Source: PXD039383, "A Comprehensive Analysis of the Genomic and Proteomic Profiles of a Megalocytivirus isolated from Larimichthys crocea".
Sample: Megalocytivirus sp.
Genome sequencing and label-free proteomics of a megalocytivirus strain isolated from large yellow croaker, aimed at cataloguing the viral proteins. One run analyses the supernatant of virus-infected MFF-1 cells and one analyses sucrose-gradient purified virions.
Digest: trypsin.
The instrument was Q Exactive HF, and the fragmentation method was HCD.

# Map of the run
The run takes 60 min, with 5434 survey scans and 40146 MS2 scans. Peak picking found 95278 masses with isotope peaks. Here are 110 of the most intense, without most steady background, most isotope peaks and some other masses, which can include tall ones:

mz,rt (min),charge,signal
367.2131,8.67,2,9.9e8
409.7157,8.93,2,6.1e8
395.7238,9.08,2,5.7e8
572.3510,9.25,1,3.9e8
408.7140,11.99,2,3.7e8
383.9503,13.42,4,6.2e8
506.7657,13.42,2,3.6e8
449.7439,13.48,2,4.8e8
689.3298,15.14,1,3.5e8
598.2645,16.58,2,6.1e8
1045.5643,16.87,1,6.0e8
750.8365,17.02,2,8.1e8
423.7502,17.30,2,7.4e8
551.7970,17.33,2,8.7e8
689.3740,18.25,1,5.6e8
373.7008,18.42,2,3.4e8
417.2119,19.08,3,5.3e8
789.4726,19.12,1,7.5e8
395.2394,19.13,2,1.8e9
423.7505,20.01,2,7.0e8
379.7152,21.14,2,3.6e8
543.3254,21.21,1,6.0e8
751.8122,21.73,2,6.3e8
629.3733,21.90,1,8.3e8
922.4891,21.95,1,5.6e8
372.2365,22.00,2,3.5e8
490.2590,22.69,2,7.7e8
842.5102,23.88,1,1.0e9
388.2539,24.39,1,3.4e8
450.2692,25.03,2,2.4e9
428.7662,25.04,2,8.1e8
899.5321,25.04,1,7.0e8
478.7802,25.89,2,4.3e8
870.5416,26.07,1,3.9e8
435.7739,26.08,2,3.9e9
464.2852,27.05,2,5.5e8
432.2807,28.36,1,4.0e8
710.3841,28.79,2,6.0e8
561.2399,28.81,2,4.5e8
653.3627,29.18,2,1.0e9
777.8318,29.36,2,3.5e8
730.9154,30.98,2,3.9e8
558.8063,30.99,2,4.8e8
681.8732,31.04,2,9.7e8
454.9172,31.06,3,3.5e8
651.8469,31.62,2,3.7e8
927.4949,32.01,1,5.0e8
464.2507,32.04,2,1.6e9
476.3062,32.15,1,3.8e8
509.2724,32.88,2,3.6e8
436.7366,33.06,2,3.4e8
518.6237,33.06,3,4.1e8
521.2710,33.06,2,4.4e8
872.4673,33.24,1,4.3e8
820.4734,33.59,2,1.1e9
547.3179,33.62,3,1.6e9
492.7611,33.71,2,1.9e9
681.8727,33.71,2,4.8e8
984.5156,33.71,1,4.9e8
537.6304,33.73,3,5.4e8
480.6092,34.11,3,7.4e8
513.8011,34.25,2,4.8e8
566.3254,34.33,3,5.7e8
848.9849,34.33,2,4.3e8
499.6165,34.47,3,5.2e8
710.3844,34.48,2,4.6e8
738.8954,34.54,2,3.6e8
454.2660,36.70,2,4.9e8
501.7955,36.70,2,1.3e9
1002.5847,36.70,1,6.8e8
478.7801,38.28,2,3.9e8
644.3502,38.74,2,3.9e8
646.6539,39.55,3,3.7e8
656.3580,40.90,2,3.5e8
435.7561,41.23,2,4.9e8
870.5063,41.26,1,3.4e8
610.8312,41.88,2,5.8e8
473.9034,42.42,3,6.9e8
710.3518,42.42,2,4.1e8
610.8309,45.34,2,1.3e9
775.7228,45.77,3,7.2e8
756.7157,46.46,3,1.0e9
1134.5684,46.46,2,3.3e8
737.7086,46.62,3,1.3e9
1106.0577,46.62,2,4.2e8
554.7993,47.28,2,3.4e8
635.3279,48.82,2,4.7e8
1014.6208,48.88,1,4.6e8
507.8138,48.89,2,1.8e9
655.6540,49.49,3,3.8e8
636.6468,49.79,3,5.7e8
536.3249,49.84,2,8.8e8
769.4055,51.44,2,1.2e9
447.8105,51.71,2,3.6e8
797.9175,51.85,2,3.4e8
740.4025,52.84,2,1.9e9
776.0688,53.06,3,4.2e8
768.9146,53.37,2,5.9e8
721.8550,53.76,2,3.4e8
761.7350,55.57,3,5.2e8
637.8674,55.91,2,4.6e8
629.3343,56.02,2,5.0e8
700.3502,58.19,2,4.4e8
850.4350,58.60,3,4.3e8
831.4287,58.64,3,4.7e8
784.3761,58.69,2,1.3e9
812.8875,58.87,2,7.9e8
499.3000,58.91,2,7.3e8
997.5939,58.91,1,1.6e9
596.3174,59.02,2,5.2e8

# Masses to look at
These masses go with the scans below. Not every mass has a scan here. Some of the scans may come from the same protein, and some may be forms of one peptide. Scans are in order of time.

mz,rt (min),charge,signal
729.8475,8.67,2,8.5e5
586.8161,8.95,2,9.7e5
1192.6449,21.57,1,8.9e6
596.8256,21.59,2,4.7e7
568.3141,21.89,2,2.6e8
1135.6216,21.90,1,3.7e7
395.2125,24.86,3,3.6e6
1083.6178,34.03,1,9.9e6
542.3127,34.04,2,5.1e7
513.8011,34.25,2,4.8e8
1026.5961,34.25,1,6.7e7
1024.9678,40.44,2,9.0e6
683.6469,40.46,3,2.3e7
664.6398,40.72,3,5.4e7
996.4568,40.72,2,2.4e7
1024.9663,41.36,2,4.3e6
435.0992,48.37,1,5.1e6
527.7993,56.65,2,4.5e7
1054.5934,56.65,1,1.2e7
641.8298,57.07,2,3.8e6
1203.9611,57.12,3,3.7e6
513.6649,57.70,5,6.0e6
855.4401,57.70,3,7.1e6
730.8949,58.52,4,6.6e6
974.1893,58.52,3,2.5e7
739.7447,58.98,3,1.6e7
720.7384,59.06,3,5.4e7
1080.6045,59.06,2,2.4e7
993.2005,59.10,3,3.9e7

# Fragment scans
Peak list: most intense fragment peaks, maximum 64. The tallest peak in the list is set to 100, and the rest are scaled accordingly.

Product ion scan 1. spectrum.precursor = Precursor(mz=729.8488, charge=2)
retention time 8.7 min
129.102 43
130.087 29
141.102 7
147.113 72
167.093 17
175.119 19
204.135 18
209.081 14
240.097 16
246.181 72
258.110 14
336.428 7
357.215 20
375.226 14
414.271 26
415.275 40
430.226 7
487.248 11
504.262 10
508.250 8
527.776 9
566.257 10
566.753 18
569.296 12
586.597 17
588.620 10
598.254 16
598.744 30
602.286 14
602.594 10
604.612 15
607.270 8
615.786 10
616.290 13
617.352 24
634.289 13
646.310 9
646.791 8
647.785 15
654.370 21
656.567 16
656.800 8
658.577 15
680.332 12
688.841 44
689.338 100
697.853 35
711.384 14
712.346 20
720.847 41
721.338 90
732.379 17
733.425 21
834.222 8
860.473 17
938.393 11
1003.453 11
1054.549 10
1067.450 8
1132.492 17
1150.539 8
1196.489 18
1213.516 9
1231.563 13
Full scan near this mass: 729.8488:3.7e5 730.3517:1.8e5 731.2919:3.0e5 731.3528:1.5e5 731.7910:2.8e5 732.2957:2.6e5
Matched peaks:
y1: 147.113
y2: 246.181
y3: 375.226
y4: 504.262
y5: 617.352
y6: 732.379
y7: 860.473
y8: 1054.549
y8++: 527.776
b2: 258.110
b9: 1213.516
b9++: 607.270
b10++: 656.800
y1-H2O: 129.102
y1-NH3: 130.087
y3-H2O: 357.215
y4-NH3: 487.248
b2-H2O: 240.097
b7-NH3: 938.393
b8-NH3: 1067.450
b9-NH3: 1196.489
b9-H2O++: 598.254
b9-NH3++: 598.744
b10-H2O++: 647.785
parent-CH4SO++: 697.853
parent-H2O++: 720.847
parent-NH3++: 721.338
Match: QEM[Oxidation]H[Carbamidomethyl]KDLEEVK (likely)

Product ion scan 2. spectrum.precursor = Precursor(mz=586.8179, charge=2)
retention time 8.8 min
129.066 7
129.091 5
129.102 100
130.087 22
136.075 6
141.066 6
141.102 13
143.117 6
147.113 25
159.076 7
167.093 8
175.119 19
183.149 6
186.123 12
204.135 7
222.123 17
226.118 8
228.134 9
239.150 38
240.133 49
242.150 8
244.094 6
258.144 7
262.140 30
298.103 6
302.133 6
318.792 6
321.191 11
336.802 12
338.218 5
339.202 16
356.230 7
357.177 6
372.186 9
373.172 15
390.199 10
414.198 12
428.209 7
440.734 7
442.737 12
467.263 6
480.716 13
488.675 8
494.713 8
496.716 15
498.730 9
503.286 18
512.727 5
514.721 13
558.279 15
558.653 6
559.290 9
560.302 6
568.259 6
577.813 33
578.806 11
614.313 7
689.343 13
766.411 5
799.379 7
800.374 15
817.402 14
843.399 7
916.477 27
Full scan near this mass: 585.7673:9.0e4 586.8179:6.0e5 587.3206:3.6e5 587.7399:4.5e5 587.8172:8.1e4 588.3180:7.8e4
Matched peaks:
y1: 147.113
y2: 262.140
y3: 390.199
y4: 503.286
y5: 689.343
y6: 817.402
y7: 916.477
b3: 356.230
y1-H2O: 129.102
y1-NH3: 130.087
y3-H2O: 372.186
y3-NH3: 373.172
y6-NH3: 800.374
b2-H2O: 239.150
b2-NH3: 240.133
b3-H2O: 338.218
b3-NH3: 339.202
b4-NH3: 467.263
b6-NH3: 766.411
parent-H2O++: 577.813
internal VQ: 228.134
internal LQ: 242.150
internal QD: 244.094
internal LQD: 357.177
internal VQE[Carbamidomethyl]: 414.198
Match: QKVQE[Carbamidomethyl]LQDK (likely)

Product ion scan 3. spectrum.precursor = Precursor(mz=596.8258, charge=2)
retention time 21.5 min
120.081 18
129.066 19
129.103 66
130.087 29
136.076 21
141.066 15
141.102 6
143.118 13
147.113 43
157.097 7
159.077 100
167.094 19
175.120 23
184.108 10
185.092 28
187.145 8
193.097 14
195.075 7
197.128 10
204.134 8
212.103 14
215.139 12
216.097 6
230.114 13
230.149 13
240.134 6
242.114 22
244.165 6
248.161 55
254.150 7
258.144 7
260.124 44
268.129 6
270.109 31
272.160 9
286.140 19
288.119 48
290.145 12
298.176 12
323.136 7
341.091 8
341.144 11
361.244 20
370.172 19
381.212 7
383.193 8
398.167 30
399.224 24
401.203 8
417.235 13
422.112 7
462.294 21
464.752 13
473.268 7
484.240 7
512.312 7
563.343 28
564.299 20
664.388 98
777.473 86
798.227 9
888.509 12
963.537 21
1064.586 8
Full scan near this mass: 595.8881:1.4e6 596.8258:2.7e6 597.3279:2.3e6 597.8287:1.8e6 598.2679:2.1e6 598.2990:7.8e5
Matched peaks:
y1: 147.113
y2: 248.161
y3: 361.244
y4: 462.294
y5: 563.343
y6: 664.388
y7: 777.473
y8: 963.537
y9: 1064.586
b2: 129.066
b3: 230.114
y1-H2O: 129.103
y1-NH3: 130.087
y2-H2O: 230.149
y8-H2O++: 473.268
b3-H2O: 212.103
b4-H2O: 398.167
internal TE[Carbamidomethyl]I-H2O: 383.193
internal TE[Carbamidomethyl]I: 401.203
internal ITTT: 417.235
Match: GATE[Carbamidomethyl]ITTTITK (very likely)

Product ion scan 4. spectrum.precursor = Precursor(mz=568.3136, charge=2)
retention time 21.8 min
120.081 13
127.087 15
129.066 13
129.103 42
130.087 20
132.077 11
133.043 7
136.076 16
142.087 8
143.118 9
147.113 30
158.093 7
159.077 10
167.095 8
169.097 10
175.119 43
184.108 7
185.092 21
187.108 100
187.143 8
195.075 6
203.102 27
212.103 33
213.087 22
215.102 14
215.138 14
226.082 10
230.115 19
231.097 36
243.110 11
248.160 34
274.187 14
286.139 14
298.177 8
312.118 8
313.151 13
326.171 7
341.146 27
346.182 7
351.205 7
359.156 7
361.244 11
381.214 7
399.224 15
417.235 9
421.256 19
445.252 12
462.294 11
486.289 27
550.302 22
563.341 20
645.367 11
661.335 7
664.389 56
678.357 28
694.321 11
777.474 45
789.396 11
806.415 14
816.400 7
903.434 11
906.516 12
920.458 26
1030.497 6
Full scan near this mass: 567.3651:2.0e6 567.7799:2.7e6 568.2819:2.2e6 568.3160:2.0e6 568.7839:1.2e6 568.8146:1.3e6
Relative to scan 3, the neutral mass is about 57.02 Da lighter. Shared peaks include scan 3's b3, y1, y2, y3, y4, y5, y6 and y7. Moved by the same mass: that scan's y8 to 906.516.
Matched peaks:
y1: 147.113
y2: 248.160
y3: 361.244
y4: 462.294
y5: 563.341
y6: 664.389
y7: 777.474
y8: 906.516
b2: 129.066
b3: 230.115
b4: 359.156
y1-H2O: 129.103
y1-NH3: 130.087
y8-NH3++: 445.252
b3-H2O: 212.103
b4-H2O: 341.146
internal ITTT: 417.235
Match: GATEITTTITK (near certain)

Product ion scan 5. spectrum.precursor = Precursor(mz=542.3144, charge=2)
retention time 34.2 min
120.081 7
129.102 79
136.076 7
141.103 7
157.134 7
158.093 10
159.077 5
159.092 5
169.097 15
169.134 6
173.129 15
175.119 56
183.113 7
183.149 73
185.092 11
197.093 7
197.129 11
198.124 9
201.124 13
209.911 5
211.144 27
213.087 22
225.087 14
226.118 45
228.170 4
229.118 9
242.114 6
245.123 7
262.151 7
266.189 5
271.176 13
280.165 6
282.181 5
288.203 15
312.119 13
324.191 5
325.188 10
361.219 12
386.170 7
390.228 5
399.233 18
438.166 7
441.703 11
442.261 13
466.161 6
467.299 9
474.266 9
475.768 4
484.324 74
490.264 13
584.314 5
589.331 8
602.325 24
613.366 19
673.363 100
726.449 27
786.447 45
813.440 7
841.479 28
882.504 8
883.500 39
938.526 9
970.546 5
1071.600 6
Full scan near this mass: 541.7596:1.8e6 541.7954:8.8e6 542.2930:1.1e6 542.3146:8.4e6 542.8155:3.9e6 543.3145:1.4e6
Matched peaks:
y1: 175.119
y2: 288.203
y3: 474.266
y4: 602.325
y5: 673.363
y6: 786.447
y7: 883.500
b2: 201.124
y1-NH3: 158.093
y2-NH3: 271.176
y4-H2O: 584.314
b2-H2O: 183.113
b3-H2O: 280.165
a2: 173.129
internal PLA: 282.181
internal AQE[Carbamidomethyl]: 386.170
Match: LSPLAQE[Carbamidomethyl]LR (very likely)

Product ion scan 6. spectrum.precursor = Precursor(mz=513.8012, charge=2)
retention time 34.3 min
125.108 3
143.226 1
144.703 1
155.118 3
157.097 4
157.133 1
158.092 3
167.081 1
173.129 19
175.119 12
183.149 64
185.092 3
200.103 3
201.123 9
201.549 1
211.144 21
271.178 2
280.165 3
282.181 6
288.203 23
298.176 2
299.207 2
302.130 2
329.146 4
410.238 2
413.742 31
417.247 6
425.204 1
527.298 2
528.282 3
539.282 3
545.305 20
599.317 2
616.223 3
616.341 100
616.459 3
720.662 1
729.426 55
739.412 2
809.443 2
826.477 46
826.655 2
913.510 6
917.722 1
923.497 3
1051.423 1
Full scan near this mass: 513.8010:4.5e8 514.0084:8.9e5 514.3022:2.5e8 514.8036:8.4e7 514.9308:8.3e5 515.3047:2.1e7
Against scan 5, this peptide measures about 57.03 Da lighter. Recurring here: that scan's b2, y1 and y2. Shifted by that mass: scan 5's y3 to 417.247, y4 to 545.305, y5 to 616.341, y6 to 729.426, y7 to 826.477.
Matched peaks:
y1: 175.119
y2: 288.203
y3: 417.247
y4: 545.305
y5: 616.341
y6: 729.426
y7: 826.477
y7++: 413.742
y8: 913.510
b2: 201.123
b3: 298.176
y1-NH3: 158.092
y2-NH3: 271.178
y4-H2O: 527.298
y4-NH3: 528.282
y5-NH3: 599.317
b3-H2O: 280.165
a2: 173.129
internal SP-CO: 157.097
internal SP-H2O: 167.081
internal PL-CO: 183.149
internal SP: 185.092
internal AQ: 200.103
internal PL: 211.144
internal PLA: 282.181
internal AQE: 329.146
internal PLAQ: 410.238
internal PLAQE: 539.282
Match: LSPLAQELR (near certain)

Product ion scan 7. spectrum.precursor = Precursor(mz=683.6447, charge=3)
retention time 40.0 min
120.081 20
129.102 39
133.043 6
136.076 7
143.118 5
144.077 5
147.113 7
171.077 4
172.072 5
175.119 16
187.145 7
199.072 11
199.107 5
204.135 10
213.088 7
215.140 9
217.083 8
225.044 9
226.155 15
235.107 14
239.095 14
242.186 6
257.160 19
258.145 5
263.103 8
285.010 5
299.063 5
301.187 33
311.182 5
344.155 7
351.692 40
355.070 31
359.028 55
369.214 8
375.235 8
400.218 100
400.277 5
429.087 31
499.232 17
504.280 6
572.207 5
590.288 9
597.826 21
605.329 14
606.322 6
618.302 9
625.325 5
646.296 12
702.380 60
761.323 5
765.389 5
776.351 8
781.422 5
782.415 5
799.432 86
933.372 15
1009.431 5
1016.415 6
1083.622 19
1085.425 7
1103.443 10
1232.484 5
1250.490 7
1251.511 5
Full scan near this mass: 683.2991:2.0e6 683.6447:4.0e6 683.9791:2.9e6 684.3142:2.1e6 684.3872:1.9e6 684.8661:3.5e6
Matched peaks:
y1: 175.119
y3: 375.235
y4: 504.280
y5: 605.329
y6: 702.380
y6++: 351.692
y7: 799.432
y7++: 400.218
b2: 263.103
b4: 499.232
b5: 646.296
b6: 761.323
b7: 933.372
b10: 1250.490
y2-NH3: 257.160
y7-H2O: 781.422
y7-NH3: 782.415
b3-H2O: 344.155
b8-H2O: 1016.415
b9-H2O: 1103.443
b10-H2O: 1232.484
a2: 235.107
a5: 618.302
internal SE-H2O: 199.072
internal PT: 199.107
internal SE: 217.083
internal HFDD[Carbamidomethyl]: 572.207
imm(F): 120.081
Match: DFVHFDD[Carbamidomethyl]TSEPPTETVR (likely) or DFVHFD[Carbamidomethyl]DTSEPPTETVR (long shot)
The fragments leave the site open.

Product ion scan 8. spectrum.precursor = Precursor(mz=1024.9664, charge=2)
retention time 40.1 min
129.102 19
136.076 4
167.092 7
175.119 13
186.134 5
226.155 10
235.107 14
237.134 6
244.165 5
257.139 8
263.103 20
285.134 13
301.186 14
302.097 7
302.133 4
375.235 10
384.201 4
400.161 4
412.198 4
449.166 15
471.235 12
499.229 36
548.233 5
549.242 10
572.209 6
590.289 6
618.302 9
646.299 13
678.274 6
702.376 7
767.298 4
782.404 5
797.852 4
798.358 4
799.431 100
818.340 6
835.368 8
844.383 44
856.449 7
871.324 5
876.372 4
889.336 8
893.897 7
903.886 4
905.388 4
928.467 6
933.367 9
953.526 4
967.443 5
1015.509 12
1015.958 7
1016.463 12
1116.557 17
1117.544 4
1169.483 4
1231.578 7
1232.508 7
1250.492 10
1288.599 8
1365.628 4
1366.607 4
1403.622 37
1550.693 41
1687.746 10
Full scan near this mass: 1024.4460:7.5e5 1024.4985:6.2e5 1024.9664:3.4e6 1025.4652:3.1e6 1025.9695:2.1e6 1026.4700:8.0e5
Matched peaks:
y1: 175.119
y3: 375.235
y6: 702.376
y7: 799.431
y8: 928.467
y9: 1015.509
y10: 1116.557
y11: 1231.578
y12: 1403.622
y13: 1550.693
y14: 1687.746
y14++: 844.383
y16++: 967.443
b2: 263.103
b4: 499.229
b5: 646.299
b6: 818.340
b7: 933.367
b10: 1250.492
y7-NH3: 782.404
y14-H2O++: 835.368
a2: 235.107
a4: 471.235
a5: 618.302
parent-H2O++: 1015.958
parent-NH3++: 1016.463
internal VH: 237.134
internal HF-CO: 257.139
internal HF: 285.134
internal FVH: 384.201
internal HFD[Carbamidomethyl]D: 572.209
Match: DFVHFD[Carbamidomethyl]DTSEPPTETVR (likely)

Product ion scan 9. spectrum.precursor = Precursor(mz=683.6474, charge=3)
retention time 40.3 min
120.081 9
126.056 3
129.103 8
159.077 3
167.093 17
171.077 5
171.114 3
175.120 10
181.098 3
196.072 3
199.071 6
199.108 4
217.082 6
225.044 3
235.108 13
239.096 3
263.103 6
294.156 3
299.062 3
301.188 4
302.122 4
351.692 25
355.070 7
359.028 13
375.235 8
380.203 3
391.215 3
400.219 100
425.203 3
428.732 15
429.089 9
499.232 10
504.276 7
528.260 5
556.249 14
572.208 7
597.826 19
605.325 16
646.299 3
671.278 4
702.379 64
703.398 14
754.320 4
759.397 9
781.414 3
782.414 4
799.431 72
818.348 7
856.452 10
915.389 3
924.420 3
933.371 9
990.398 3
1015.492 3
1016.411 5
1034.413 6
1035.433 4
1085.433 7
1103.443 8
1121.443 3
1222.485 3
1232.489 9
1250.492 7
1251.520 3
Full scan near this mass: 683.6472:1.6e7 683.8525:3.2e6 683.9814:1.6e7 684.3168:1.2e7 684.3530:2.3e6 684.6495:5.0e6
Matched peaks:
y1: 175.120
y3: 375.235
y4: 504.276
y5: 605.325
y6: 702.379
y6++: 351.692
y7: 799.431
y7++: 400.219
y9: 1015.492
b2: 263.103
b4: 499.232
b5: 646.299
b6: 818.348
b7: 933.371
b8: 1034.413
b9: 1121.443
b10: 1250.492
y5-H2O++: 294.156
y7-H2O: 781.414
y7-NH3: 782.414
y7-H2O++: 391.215
b8-H2O: 1016.411
b9-H2O: 1103.443
b10-H2O: 1232.489
a2: 235.108
internal PT-CO: 171.114
internal PT-H2O: 181.098
internal DT-H2O: 199.071
internal PT: 199.108
internal DT: 217.082
internal EPPT: 425.203
internal VHFD[Carbamidomethyl]: 556.249
internal HFD[Carbamidomethyl]D: 572.208
imm(F): 120.081
Match: DFVHFD[Carbamidomethyl]DTSEPPTETVR (toss-up) or DFVH[Carbamidomethyl]FDDTSEPPTETVR (long shot)
The fragments leave the site open.

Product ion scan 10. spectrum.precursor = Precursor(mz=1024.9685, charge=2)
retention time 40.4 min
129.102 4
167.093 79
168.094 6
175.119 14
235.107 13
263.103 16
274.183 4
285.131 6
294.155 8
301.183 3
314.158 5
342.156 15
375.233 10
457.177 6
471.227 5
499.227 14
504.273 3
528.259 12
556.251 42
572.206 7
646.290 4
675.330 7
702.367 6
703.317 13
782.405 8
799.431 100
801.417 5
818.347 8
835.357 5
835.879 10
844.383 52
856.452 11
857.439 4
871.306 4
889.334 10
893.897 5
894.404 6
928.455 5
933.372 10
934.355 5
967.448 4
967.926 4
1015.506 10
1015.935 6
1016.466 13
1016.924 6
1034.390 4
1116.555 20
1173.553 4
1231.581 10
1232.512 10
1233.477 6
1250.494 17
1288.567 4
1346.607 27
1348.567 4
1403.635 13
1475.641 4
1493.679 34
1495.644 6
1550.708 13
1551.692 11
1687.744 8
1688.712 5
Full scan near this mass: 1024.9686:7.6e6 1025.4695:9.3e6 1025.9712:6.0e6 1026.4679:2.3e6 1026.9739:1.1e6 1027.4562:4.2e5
Matched peaks:
y1: 175.119
y3: 375.233
y4: 504.273
y7: 799.431
y9: 1015.506
y10: 1116.555
y11: 1231.581
y12: 1346.607
y13: 1493.679
y14: 1687.744
y14++: 844.383
y16++: 967.448
b2: 263.103
b4: 556.251
b5: 703.317
b6: 818.347
b7: 933.372
b10: 1250.494
y7-NH3: 782.405
a2: 235.107
a4: 528.259
a5: 675.330
internal VH[Carbamidomethyl]: 294.155
internal H[Carbamidomethyl]F: 342.156
internal H[Carbamidomethyl]FDD: 572.206
Match: DFVH[Carbamidomethyl]FDDTSEPPTETVR (likely)

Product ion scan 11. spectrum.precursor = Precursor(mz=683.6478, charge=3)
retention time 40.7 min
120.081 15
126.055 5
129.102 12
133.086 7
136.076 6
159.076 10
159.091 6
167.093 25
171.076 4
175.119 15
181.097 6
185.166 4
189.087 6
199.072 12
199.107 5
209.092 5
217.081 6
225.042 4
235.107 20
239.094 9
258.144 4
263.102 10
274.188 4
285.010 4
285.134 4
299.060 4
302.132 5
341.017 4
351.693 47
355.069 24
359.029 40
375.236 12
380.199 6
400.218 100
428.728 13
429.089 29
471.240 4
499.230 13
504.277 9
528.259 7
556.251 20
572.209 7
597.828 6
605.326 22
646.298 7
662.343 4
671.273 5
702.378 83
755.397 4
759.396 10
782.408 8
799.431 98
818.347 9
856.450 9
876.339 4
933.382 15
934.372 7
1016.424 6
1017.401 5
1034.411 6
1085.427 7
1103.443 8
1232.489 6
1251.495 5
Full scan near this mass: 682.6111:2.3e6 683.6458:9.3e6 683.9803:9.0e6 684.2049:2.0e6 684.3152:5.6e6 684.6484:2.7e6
Matched peaks:
y1: 175.119
y2: 274.188
y3: 375.236
y4: 504.277
y5: 605.326
y6: 702.378
y6++: 351.693
y7: 799.431
y7++: 400.218
b2: 263.102
b4: 499.230
b5: 646.298
b6: 818.347
b7: 933.382
y7-NH3: 782.408
b9-H2O: 1103.443
b10-H2O: 1232.489
a2: 235.107
internal TS-H2O: 171.076
internal PT-H2O: 181.097
internal TS: 189.087
internal DT-H2O: 199.072
internal PT: 199.107
internal DT: 217.081
internal HF: 285.134
internal VHFD[Carbamidomethyl]: 556.251
internal HFD[Carbamidomethyl]D: 572.209
imm(F): 120.081
Match: DFVHFD[Carbamidomethyl]DTSEPPTETVR (likely) or DFVH[Carbamidomethyl]FDDTSEPPTETVR (long shot)
The fragments leave the site open.

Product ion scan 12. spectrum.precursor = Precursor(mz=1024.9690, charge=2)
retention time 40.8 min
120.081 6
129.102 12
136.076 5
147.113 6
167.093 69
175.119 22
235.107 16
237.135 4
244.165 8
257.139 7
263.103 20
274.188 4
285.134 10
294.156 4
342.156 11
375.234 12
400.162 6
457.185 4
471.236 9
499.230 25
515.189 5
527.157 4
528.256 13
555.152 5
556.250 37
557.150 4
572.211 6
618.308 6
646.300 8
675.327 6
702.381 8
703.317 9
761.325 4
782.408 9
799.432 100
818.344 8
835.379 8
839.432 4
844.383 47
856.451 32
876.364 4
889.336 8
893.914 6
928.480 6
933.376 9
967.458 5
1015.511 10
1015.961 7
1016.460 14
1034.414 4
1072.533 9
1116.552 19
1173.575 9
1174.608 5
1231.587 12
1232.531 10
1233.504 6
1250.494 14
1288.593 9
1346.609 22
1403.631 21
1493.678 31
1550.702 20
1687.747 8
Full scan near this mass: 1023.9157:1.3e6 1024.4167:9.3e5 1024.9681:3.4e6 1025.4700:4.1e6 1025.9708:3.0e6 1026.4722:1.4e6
Matched peaks:
y1: 175.119
y2: 274.188
y3: 375.234
y6: 702.381
y7: 799.432
y8: 928.480
y9: 1015.511
y10: 1116.552
y11: 1231.587
y12: 1346.609
y13: 1493.678
y14: 1687.747
y14++: 844.383
y15++: 893.914
y16++: 967.458
b2: 263.103
b4: 556.250
b5: 703.317
b6: 818.344
b7: 933.376
b8: 1034.414
b10: 1250.494
y7-NH3: 782.408
y14-H2O++: 835.379
a2: 235.107
a4: 528.256
a5: 675.327
parent-H2O++: 1015.961
parent-NH3++: 1016.460
internal VH[Carbamidomethyl]: 294.156
internal H[Carbamidomethyl]F: 342.156
internal H[Carbamidomethyl]FD: 457.185
internal H[Carbamidomethyl]FDD: 572.211
imm(F): 120.081
Match: DFVH[Carbamidomethyl]FDDTSEPPTETVR (long shot) or DFVHFD[Carbamidomethyl]DTSEPPTETVR (long shot) or DFVHFDD[Carbamidomethyl]TSEPPTETVR (long shot)
The fragments leave the site open.

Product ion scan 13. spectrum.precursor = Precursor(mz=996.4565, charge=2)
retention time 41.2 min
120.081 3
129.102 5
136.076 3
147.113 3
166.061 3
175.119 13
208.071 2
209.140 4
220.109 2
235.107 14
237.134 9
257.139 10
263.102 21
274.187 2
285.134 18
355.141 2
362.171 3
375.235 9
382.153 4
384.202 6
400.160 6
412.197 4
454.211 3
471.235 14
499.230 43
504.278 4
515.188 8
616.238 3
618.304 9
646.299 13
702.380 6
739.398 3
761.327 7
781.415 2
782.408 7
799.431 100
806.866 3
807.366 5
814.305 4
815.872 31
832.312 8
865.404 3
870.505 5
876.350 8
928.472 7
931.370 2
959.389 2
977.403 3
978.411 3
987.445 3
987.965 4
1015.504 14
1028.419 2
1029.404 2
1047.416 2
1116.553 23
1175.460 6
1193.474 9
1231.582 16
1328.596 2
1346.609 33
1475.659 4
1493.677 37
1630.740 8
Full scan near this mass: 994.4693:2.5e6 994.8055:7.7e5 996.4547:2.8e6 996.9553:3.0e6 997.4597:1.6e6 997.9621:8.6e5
Matched peaks:
y1: 175.119
y2: 274.187
y3: 375.235
y4: 504.278
y6: 702.380
y7: 799.431
y8: 928.472
y9: 1015.504
y10: 1116.553
y11: 1231.582
y12: 1346.609
y13: 1493.677
y14: 1630.740
y14++: 815.872
y15++: 865.404
b2: 263.102
b3: 362.171
b4: 499.230
b5: 646.299
b6: 761.327
b7: 876.350
b8: 977.403
b10: 1193.474
y7-H2O: 781.415
y7-NH3: 782.408
y12-H2O: 1328.596
y13-H2O: 1475.659
y14-H2O++: 806.866
b8-H2O: 959.389
b10-H2O: 1175.460
a2: 235.107
a4: 471.235
a5: 618.304
parent-H2O++: 987.445
internal VH-CO: 209.140
internal VH: 237.134
internal HF-CO: 257.139
internal HF: 285.134
internal FVH: 384.202
internal HFD: 400.160
internal HFDD: 515.188
imm(F): 120.081
y14-H2O++ isotope: 807.366
b8 isotope: 978.411
Match: DFVHFDDTSEPPTETVR (near certain)

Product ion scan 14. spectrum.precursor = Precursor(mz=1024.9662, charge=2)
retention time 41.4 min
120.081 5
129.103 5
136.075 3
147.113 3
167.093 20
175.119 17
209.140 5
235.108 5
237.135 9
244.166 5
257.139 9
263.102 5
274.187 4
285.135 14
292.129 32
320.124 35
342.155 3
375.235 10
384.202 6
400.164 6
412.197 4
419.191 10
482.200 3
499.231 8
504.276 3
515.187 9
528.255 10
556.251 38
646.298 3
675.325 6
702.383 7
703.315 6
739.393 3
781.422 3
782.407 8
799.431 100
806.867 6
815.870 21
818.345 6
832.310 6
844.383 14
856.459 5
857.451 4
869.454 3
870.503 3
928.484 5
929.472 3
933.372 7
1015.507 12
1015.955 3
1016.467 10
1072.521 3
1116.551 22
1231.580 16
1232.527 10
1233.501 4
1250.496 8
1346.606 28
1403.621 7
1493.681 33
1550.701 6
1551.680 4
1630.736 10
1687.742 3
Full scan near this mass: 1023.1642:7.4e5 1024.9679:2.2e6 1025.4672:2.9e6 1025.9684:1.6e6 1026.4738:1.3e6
Against scan 13, this peptide measures about 57.02 Da heavier. Recurring here: scan 13's y7, y9, y10, y11, y12, y13, y14 and y14++. Shifted by that mass: scan 13's b2 to 320.124, b3 to 419.191, b4 to 556.251, b5 to 703.315, b6 to 818.345.
Matched peaks:
y1: 175.119
y2: 274.187
y3: 375.235
y4: 504.276
y6: 702.383
y7: 799.431
y9: 1015.507
y10: 1116.551
y11: 1231.580
y12: 1346.606
y13: 1493.681
y14: 1630.736
y14++: 815.870
b2: 320.124
b3: 419.191
b4: 556.251
b5: 703.315
b6: 818.345
b7: 933.372
b10: 1250.496
y7-H2O: 781.422
y7-NH3: 782.407
y14-H2O++: 806.867
a2: 292.129
a4: 528.255
a5: 675.325
parent-H2O++: 1015.955
internal VH-CO: 209.140
internal FD-CO: 235.108
internal VH: 237.135
internal HF-CO: 257.139
internal FD: 263.102
internal HF: 285.135
internal FVH: 384.202
internal HFD: 400.164
internal VHFD: 499.231
internal HFDD: 515.187
imm(F): 120.081
Match: [Carbamidomethyl]-DFVHFDDTSEPPTETVR (toss-up) or D[Carbamidomethyl]FVHFDDTSEPPTETVR (long shot)
The fragments leave the site open.

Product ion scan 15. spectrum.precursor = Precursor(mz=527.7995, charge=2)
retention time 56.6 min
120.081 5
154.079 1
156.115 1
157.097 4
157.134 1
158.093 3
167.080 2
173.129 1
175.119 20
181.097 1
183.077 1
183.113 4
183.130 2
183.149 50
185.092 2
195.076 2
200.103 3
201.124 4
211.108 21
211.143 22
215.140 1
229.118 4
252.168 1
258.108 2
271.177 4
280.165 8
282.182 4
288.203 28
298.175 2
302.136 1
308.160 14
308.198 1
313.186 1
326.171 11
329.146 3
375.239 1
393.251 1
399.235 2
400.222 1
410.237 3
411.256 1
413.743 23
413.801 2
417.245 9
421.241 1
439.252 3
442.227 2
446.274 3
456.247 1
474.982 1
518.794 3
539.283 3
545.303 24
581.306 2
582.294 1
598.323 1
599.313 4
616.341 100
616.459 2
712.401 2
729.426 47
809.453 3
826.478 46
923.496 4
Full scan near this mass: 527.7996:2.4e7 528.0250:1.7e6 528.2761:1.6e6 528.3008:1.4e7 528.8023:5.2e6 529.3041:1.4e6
Compared with scan 6, the neutral mass is about 28.00 Da heavier. Recurring here: scan 6's y1, y2, y3, y4, y5, y6, y7 and y7++. Shifted by that mass: scan 6's b2 to 229.118, b3 to 326.171.
Matched peaks:
y1: 175.119
y2: 288.203
y3: 417.245
y4: 545.303
y5: 616.341
y6: 729.426
y7: 826.478
y7++: 413.743
b2: 229.118
b3: 326.171
b4: 439.252
y1-NH3: 158.093
y2-NH3: 271.177
y3-H2O: 399.235
y3-NH3: 400.222
y5-NH3: 599.313
y6-NH3: 712.401
y7-NH3: 809.453
b2-H2O: 211.108
b3-H2O: 308.160
b4-H2O: 421.241
a2: 201.124
a3: 298.175
parent-H2O++: 518.794
internal SP-CO: 157.097
internal SP-H2O: 167.080
internal PL-CO: 183.149
internal SP: 185.092
internal AQ: 200.103
internal PL: 211.143
internal QE: 258.108
internal PLA: 282.182
internal LAQ: 313.186
internal AQE: 329.146
internal PLAQ: 410.237
internal LAQE: 442.227
internal PLAQE: 539.283
Match: [Formyl]-LSPLAQELR (very likely)

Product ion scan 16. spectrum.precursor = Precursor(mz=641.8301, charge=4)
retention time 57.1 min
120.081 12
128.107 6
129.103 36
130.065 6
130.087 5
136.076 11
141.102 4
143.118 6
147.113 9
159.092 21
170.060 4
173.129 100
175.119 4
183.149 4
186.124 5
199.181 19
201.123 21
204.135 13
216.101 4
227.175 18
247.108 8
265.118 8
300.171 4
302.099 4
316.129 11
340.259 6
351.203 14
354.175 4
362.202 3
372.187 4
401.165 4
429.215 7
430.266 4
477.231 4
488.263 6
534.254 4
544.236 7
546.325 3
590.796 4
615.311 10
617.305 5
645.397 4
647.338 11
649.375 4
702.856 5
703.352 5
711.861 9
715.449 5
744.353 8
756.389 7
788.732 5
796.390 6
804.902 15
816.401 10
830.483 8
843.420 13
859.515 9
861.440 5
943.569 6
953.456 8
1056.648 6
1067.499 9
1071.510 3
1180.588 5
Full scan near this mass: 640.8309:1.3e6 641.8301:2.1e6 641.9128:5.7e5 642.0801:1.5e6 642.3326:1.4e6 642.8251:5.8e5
Matched peaks:
y1: 147.113
y2: 204.135
y3: 351.203
y4: 488.263
y5: 617.305
y7: 816.401
y8: 953.456
y8++: 477.231
y9: 1067.499
y9++: 534.254
y10: 1180.588
y10++: 590.796
y11++: 647.338
y12++: 711.861
y13++: 804.902
y14++: 861.440
y20+++: 788.732
b2: 201.123
b7: 744.353
b8: 843.420
y1-H2O: 129.103
y1-NH3: 130.087
y2-H2O: 186.124
y12-H2O++: 702.856
y12-NH3++: 703.352
y13-NH3++: 796.390
a2: 173.129
internal LL-CO: 199.181
internal LL: 227.175
internal IW: 300.171
internal ED[Carbamidomethyl]: 302.099
internal WE: 316.129
internal GGKE: 372.187
internal ED[Carbamidomethyl]V: 401.165
internal IWE: 429.215
imm(F): 120.081
imm(W): 159.092
Match: TVGGKED[Carbamidomethyl]VIWELLNHAQEHFGK (long shot) or TVGGKE[Carbamidomethyl]DVIWELLNHAQEHFGK (long shot) or [Carbamidomethyl]-TVGGKEDVIWELLNHAQEHFGK (long shot) or TVGGK[Carbamidomethyl]EDVIWELLNHAQEHFGK (long shot)
The fragments leave the site open.

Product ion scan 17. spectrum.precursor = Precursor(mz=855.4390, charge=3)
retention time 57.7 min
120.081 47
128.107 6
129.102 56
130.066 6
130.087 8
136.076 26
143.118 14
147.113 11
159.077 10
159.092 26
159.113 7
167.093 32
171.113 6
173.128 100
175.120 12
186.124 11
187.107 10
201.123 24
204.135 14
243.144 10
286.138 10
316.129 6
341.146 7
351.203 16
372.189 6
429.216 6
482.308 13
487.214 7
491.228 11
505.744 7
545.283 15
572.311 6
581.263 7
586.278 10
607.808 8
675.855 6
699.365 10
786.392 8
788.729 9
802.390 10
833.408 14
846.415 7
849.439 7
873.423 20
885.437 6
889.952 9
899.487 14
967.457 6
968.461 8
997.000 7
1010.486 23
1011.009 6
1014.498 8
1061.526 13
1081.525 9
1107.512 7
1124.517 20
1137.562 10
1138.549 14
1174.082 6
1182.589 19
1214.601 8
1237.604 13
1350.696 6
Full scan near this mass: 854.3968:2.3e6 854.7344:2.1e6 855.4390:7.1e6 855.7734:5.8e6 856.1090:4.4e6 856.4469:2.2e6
Matched peaks:
y1: 147.113
y2: 204.135
y3: 351.203
y4: 545.283
y6: 802.390
y7: 873.423
y8: 1010.486
y8++: 505.744
y9: 1124.517
y10: 1237.604
y11: 1350.696
y11++: 675.855
y13++: 833.408
y14++: 889.952
y16++: 997.000
y17++: 1061.526
y20++: 1182.589
y20+++: 788.729
b2: 201.123
b6: 572.311
b8: 786.392
b9: 899.487
b11: 1214.601
b11++: 607.808
y1-H2O: 129.102
y1-NH3: 130.087
y2-H2O: 186.124
y2-NH3: 187.107
y9-NH3: 1107.512
y20-NH3++: 1174.082
a2: 173.128
parent-H2O+++: 849.439
internal GGK: 243.144
internal WE: 316.129
internal GGKE: 372.189
internal IWE: 429.216
imm(F): 120.081
imm(W): 159.092
Match: TVGGKEDVIWELLNHAQEH[Carbamidomethyl]FGK (very likely)

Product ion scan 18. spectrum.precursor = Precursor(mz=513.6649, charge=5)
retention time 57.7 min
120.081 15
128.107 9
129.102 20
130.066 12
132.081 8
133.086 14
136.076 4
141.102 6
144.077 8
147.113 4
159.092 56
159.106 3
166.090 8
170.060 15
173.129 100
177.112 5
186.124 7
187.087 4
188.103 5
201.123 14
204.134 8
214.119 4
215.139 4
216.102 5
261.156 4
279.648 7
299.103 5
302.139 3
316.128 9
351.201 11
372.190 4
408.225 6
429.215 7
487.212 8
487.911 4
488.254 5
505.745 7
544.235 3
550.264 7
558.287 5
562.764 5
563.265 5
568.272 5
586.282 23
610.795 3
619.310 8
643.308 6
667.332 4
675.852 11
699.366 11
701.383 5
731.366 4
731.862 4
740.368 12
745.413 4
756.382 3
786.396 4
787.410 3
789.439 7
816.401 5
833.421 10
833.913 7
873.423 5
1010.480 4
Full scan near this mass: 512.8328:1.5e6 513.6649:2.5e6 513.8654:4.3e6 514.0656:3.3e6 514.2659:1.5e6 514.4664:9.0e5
Matched peaks:
y1: 147.113
y2: 204.134
y3: 351.201
y4: 488.254
y7: 816.401
y8: 1010.480
y8++: 505.745
y9++: 562.764
y10++: 619.310
y11++: 675.852
y12++: 740.368
y13++: 833.421
b2: 201.123
b8: 786.396
y1-H2O: 129.102
y2-H2O: 186.124
y10-NH3++: 610.795
y11-NH3++: 667.332
y12-H2O++: 731.366
y12-NH3++: 731.862
a2: 173.129
internal VGG: 214.119
internal WE: 316.128
internal GGKE: 372.190
internal IWE: 429.215
imm(F): 120.081
imm(W): 159.092
y9++ isotope: 563.265
Match: TVGGKEDVIWELLNH[Carbamidomethyl]AQEHFGK (toss-up) or TVGGKEDVIWELLNHAQE[Carbamidomethyl]HFGK (long shot) or TVGGKEDVIWELLNHAQEH[Carbamidomethyl]FGK (long shot)
The fragments leave the site open.

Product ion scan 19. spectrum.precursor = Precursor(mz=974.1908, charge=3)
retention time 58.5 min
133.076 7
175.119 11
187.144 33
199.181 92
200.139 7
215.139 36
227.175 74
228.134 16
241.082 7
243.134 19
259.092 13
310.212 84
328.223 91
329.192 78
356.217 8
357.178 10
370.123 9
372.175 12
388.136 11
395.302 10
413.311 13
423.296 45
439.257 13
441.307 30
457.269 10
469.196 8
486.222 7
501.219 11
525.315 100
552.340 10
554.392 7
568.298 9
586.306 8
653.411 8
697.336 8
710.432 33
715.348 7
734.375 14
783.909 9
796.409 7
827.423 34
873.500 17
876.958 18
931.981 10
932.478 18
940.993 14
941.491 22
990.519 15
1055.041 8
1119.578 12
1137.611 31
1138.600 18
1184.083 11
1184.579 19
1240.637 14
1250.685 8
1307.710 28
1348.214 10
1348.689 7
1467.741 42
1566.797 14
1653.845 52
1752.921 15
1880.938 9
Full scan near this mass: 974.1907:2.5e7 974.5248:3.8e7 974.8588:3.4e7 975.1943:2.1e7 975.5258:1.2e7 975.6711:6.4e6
Matched peaks:
y1: 175.119
y3: 329.192
y5: 525.315
y6: 653.411
y7: 710.432
y8: 873.500
y10: 1137.611
y11: 1250.685
y12: 1307.710
y13: 1467.741
y13++: 734.375
y14: 1566.797
y14++: 783.909
y15: 1653.845
y15++: 827.423
y16: 1752.921
y16++: 876.958
y17++: 940.993
y18++: 990.519
y19++: 1055.041
y20++: 1119.578
y21++: 1184.083
y22++: 1240.637
b2: 227.175
b3: 328.223
b4: 441.307
b5: 554.392
y17-H2O++: 931.981
y17-NH3++: 932.478
b3-H2O: 310.212
b4-H2O: 423.296
a2: 199.181
a4: 413.311
internal IT-CO: 187.144
internal VQ-CO: 200.139
internal IT: 215.139
internal VQ: 228.134
internal EE-H2O: 241.082
internal LE: 243.134
internal EE: 259.092
internal ILE: 356.217
internal EVQ: 357.178
internal EEE-H2O: 370.123
internal LEE: 372.175
internal EEE: 388.136
internal TILE: 457.269
internal EEVQ: 486.222
internal LEEE: 501.219
y17++ isotope: 941.491
y21++ isotope: 1184.579
Match: IITILEEEVQVSVC[Carbamidomethyl]GLYTYGKPVPGR (near certain)

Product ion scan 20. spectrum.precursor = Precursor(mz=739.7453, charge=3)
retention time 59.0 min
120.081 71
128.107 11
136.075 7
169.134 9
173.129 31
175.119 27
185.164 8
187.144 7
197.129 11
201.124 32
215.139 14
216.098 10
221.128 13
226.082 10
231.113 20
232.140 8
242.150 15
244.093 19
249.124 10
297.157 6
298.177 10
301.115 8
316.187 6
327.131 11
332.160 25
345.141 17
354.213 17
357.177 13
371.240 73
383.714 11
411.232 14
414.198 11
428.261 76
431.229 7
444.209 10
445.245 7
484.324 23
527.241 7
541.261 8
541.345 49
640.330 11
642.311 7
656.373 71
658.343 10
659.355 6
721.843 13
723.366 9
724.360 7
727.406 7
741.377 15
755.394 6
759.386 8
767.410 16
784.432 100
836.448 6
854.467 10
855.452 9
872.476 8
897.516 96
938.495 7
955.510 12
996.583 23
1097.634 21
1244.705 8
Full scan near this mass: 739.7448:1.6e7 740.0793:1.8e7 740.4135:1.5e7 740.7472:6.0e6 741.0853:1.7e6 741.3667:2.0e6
Matched peaks:
y1: 175.119
y3: 371.240
y4: 484.324
y5: 656.373
y6: 784.432
y7: 897.516
y8: 996.583
y9: 1097.634
y10: 1244.705
b2: 201.124
b4: 444.209
b6: 658.343
b7: 759.386
b8: 872.476
y3-NH3: 354.213
y6-NH3: 767.410
y6-H2O++: 383.714
b3-H2O: 297.157
b5-H2O: 527.241
b6-H2O: 640.330
b7-H2O: 741.377
b8-H2O: 854.467
b8-NH3: 855.452
b9-H2O: 955.510
a2: 173.129
internal PV-CO: 169.134
internal TL-CO: 187.144
internal PV: 197.129
internal TL: 215.139
internal TN: 216.098
internal TF-CO: 221.128
internal NE-H2O: 226.082
internal TF-H2O: 231.113
internal LQ: 242.150
internal NE: 244.093
internal TF: 249.124
internal TLT-H2O: 298.177
internal QD[Carbamidomethyl]: 301.115
internal TLT: 316.187
internal TNE-H2O: 327.131
internal TNE: 345.141
internal LQD[Carbamidomethyl]: 414.198
imm(F): 120.081
Match: VTNETLTLTFTVLQD[Carbamidomethyl]IPVR (likely)

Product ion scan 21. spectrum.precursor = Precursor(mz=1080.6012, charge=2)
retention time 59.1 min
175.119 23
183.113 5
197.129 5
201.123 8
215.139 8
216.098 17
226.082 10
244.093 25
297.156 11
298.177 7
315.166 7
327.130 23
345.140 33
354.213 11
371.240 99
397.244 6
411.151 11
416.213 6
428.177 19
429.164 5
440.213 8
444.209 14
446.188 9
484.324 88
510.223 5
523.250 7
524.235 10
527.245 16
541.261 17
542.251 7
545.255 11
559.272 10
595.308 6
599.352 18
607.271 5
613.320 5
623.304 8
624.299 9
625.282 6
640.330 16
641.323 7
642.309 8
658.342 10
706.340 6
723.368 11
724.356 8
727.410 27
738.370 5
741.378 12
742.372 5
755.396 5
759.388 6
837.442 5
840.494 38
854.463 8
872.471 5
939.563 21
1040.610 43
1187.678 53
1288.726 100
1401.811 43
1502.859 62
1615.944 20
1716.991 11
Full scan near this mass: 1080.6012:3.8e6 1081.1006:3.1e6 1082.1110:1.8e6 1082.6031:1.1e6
Matched peaks:
y1: 175.119
y3: 371.240
y4: 484.324
y5: 599.352
y6: 727.410
y7: 840.494
y8: 939.563
y9: 1040.610
y10: 1187.678
y11: 1288.726
y12: 1401.811
y13: 1502.859
y14: 1615.944
y15: 1716.991
b2: 201.123
b3: 315.166
b4: 444.209
b5: 545.255
b6: 658.342
b7: 759.388
b8: 872.471
y3-NH3: 354.213
b2-H2O: 183.113
b3-H2O: 297.156
b5-H2O: 527.245
b6-H2O: 640.330
b7-H2O: 741.378
b8-H2O: 854.463
a4: 416.213
internal PV: 197.129
internal TL: 215.139
internal TN: 216.098
internal NE-H2O: 226.082
internal NE: 244.093
internal TNE-H2O: 327.130
internal TNE: 345.140
internal TNET: 446.188
Match: VTNETLTLTFTVLQDIPVR (near certain)

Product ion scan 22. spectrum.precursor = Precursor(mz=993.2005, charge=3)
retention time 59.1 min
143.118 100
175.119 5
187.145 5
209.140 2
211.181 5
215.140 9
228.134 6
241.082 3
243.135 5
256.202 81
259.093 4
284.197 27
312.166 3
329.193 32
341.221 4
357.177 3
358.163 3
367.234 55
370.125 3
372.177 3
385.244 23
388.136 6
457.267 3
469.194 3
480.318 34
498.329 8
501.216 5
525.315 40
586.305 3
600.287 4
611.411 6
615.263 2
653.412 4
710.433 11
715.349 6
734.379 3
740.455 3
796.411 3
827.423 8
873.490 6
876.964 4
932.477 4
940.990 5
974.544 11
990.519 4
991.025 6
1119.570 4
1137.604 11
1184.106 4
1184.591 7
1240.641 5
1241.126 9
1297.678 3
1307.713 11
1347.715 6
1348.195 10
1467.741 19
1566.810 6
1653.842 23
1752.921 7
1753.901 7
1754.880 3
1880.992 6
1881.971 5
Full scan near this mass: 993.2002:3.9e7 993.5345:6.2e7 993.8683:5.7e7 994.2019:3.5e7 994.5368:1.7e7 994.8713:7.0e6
Relative to scan 19, this peptide measures about 57.03 Da heavier. Recurring here: that scan's y15++, y16, y16++, y17++, y18++, y20++, y21++ and y22++. Moved by the same mass: that scan's b2 to 284.197, b3 to 385.244, b4 to 498.329, b5 to 611.411.
Matched peaks:
y1: 175.119
y3: 329.193
y5: 525.315
y6: 653.412
y7: 710.433
y8: 873.490
y9: 974.544
y10: 1137.604
y12: 1307.713
y13: 1467.741
y13++: 734.379
y14: 1566.810
y15: 1653.842
y15++: 827.423
y16: 1752.921
y16++: 876.964
y17: 1880.992
y17++: 940.990
y18++: 990.519
y20++: 1119.570
y21++: 1184.106
y22++: 1240.641
y24++: 1347.715
b2: 284.197
b3: 385.244
b4: 498.329
b5: 611.411
b6: 740.455
y3-NH3: 312.166
y17-NH3++: 932.477
b3-H2O: 367.234
b4-H2O: 480.318
a1: 143.118
a2: 256.202
internal IT-CO: 187.145
internal IT: 215.140
internal VQ: 228.134
internal EE-H2O: 241.082
internal LE: 243.135
internal EE: 259.093
internal EVQ: 357.177
internal EEV: 358.163
internal EEE-H2O: 370.125
internal LEE: 372.177
internal EEE: 388.136
internal TILE: 457.267
internal LEEE: 501.216
y18++ isotope: 991.025
Match: [Carbamidomethyl]-IITILEEEVQVSVC[Carbamidomethyl]GLYTYGKPVPGR (likely)

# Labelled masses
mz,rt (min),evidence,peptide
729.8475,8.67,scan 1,QEM[Oxidation]H[Carbamidomethyl]KDLEEVK (uncertain)
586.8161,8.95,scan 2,QKVQE[Carbamidomethyl]LQDK (uncertain)
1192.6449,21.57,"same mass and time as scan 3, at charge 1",GATE[Carbamidomethyl]ITTTITK
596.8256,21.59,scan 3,GATE[Carbamidomethyl]ITTTITK
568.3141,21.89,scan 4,GATEITTTITK
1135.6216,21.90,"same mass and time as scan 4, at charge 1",GATEITTTITK
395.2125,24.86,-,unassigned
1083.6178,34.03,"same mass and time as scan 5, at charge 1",LSPLAQE[Carbamidomethyl]LR
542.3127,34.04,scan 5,LSPLAQE[Carbamidomethyl]LR
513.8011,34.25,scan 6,LSPLAQELR
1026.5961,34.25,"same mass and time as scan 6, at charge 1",LSPLAQELR
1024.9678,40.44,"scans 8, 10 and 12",DFVH[Carbamidomethyl]FDDTSEPPTETVR (uncertain)
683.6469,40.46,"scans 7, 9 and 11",DFVHFDD[Carbamidomethyl]TSEPPTETVR (uncertain)
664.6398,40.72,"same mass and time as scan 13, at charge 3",DFVHFDDTSEPPTETVR
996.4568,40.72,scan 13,DFVHFDDTSEPPTETVR
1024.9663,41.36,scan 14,[Carbamidomethyl]-DFVHFDDTSEPPTETVR (uncertain)
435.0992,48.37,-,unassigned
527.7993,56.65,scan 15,[Formyl]-LSPLAQELR
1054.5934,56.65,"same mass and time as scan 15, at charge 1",[Formyl]-LSPLAQELR
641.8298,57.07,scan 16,TVGGKED[Carbamidomethyl]VIWELLNHAQEHFGK (only a guess)
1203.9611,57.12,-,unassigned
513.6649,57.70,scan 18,TVGGKEDVIWELLNH[Carbamidomethyl]AQEHFGK (only a guess)
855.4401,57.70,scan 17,TVGGKEDVIWELLNHAQEH[Carbamidomethyl]FGK
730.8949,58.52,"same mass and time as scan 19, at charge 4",IITILEEEVQVSVC[Carbamidomethyl]GLYTYGKPVPGR
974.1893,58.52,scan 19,IITILEEEVQVSVC[Carbamidomethyl]GLYTYGKPVPGR
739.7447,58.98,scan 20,VTNETLTLTFTVLQD[Carbamidomethyl]IPVR (uncertain)
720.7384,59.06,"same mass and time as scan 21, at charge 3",VTNETLTLTFTVLQDIPVR
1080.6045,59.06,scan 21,VTNETLTLTFTVLQDIPVR
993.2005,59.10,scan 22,[Carbamidomethyl]-IITILEEEVQVSVC[Carbamidomethyl]GLYTYGKPVPGR (uncertain)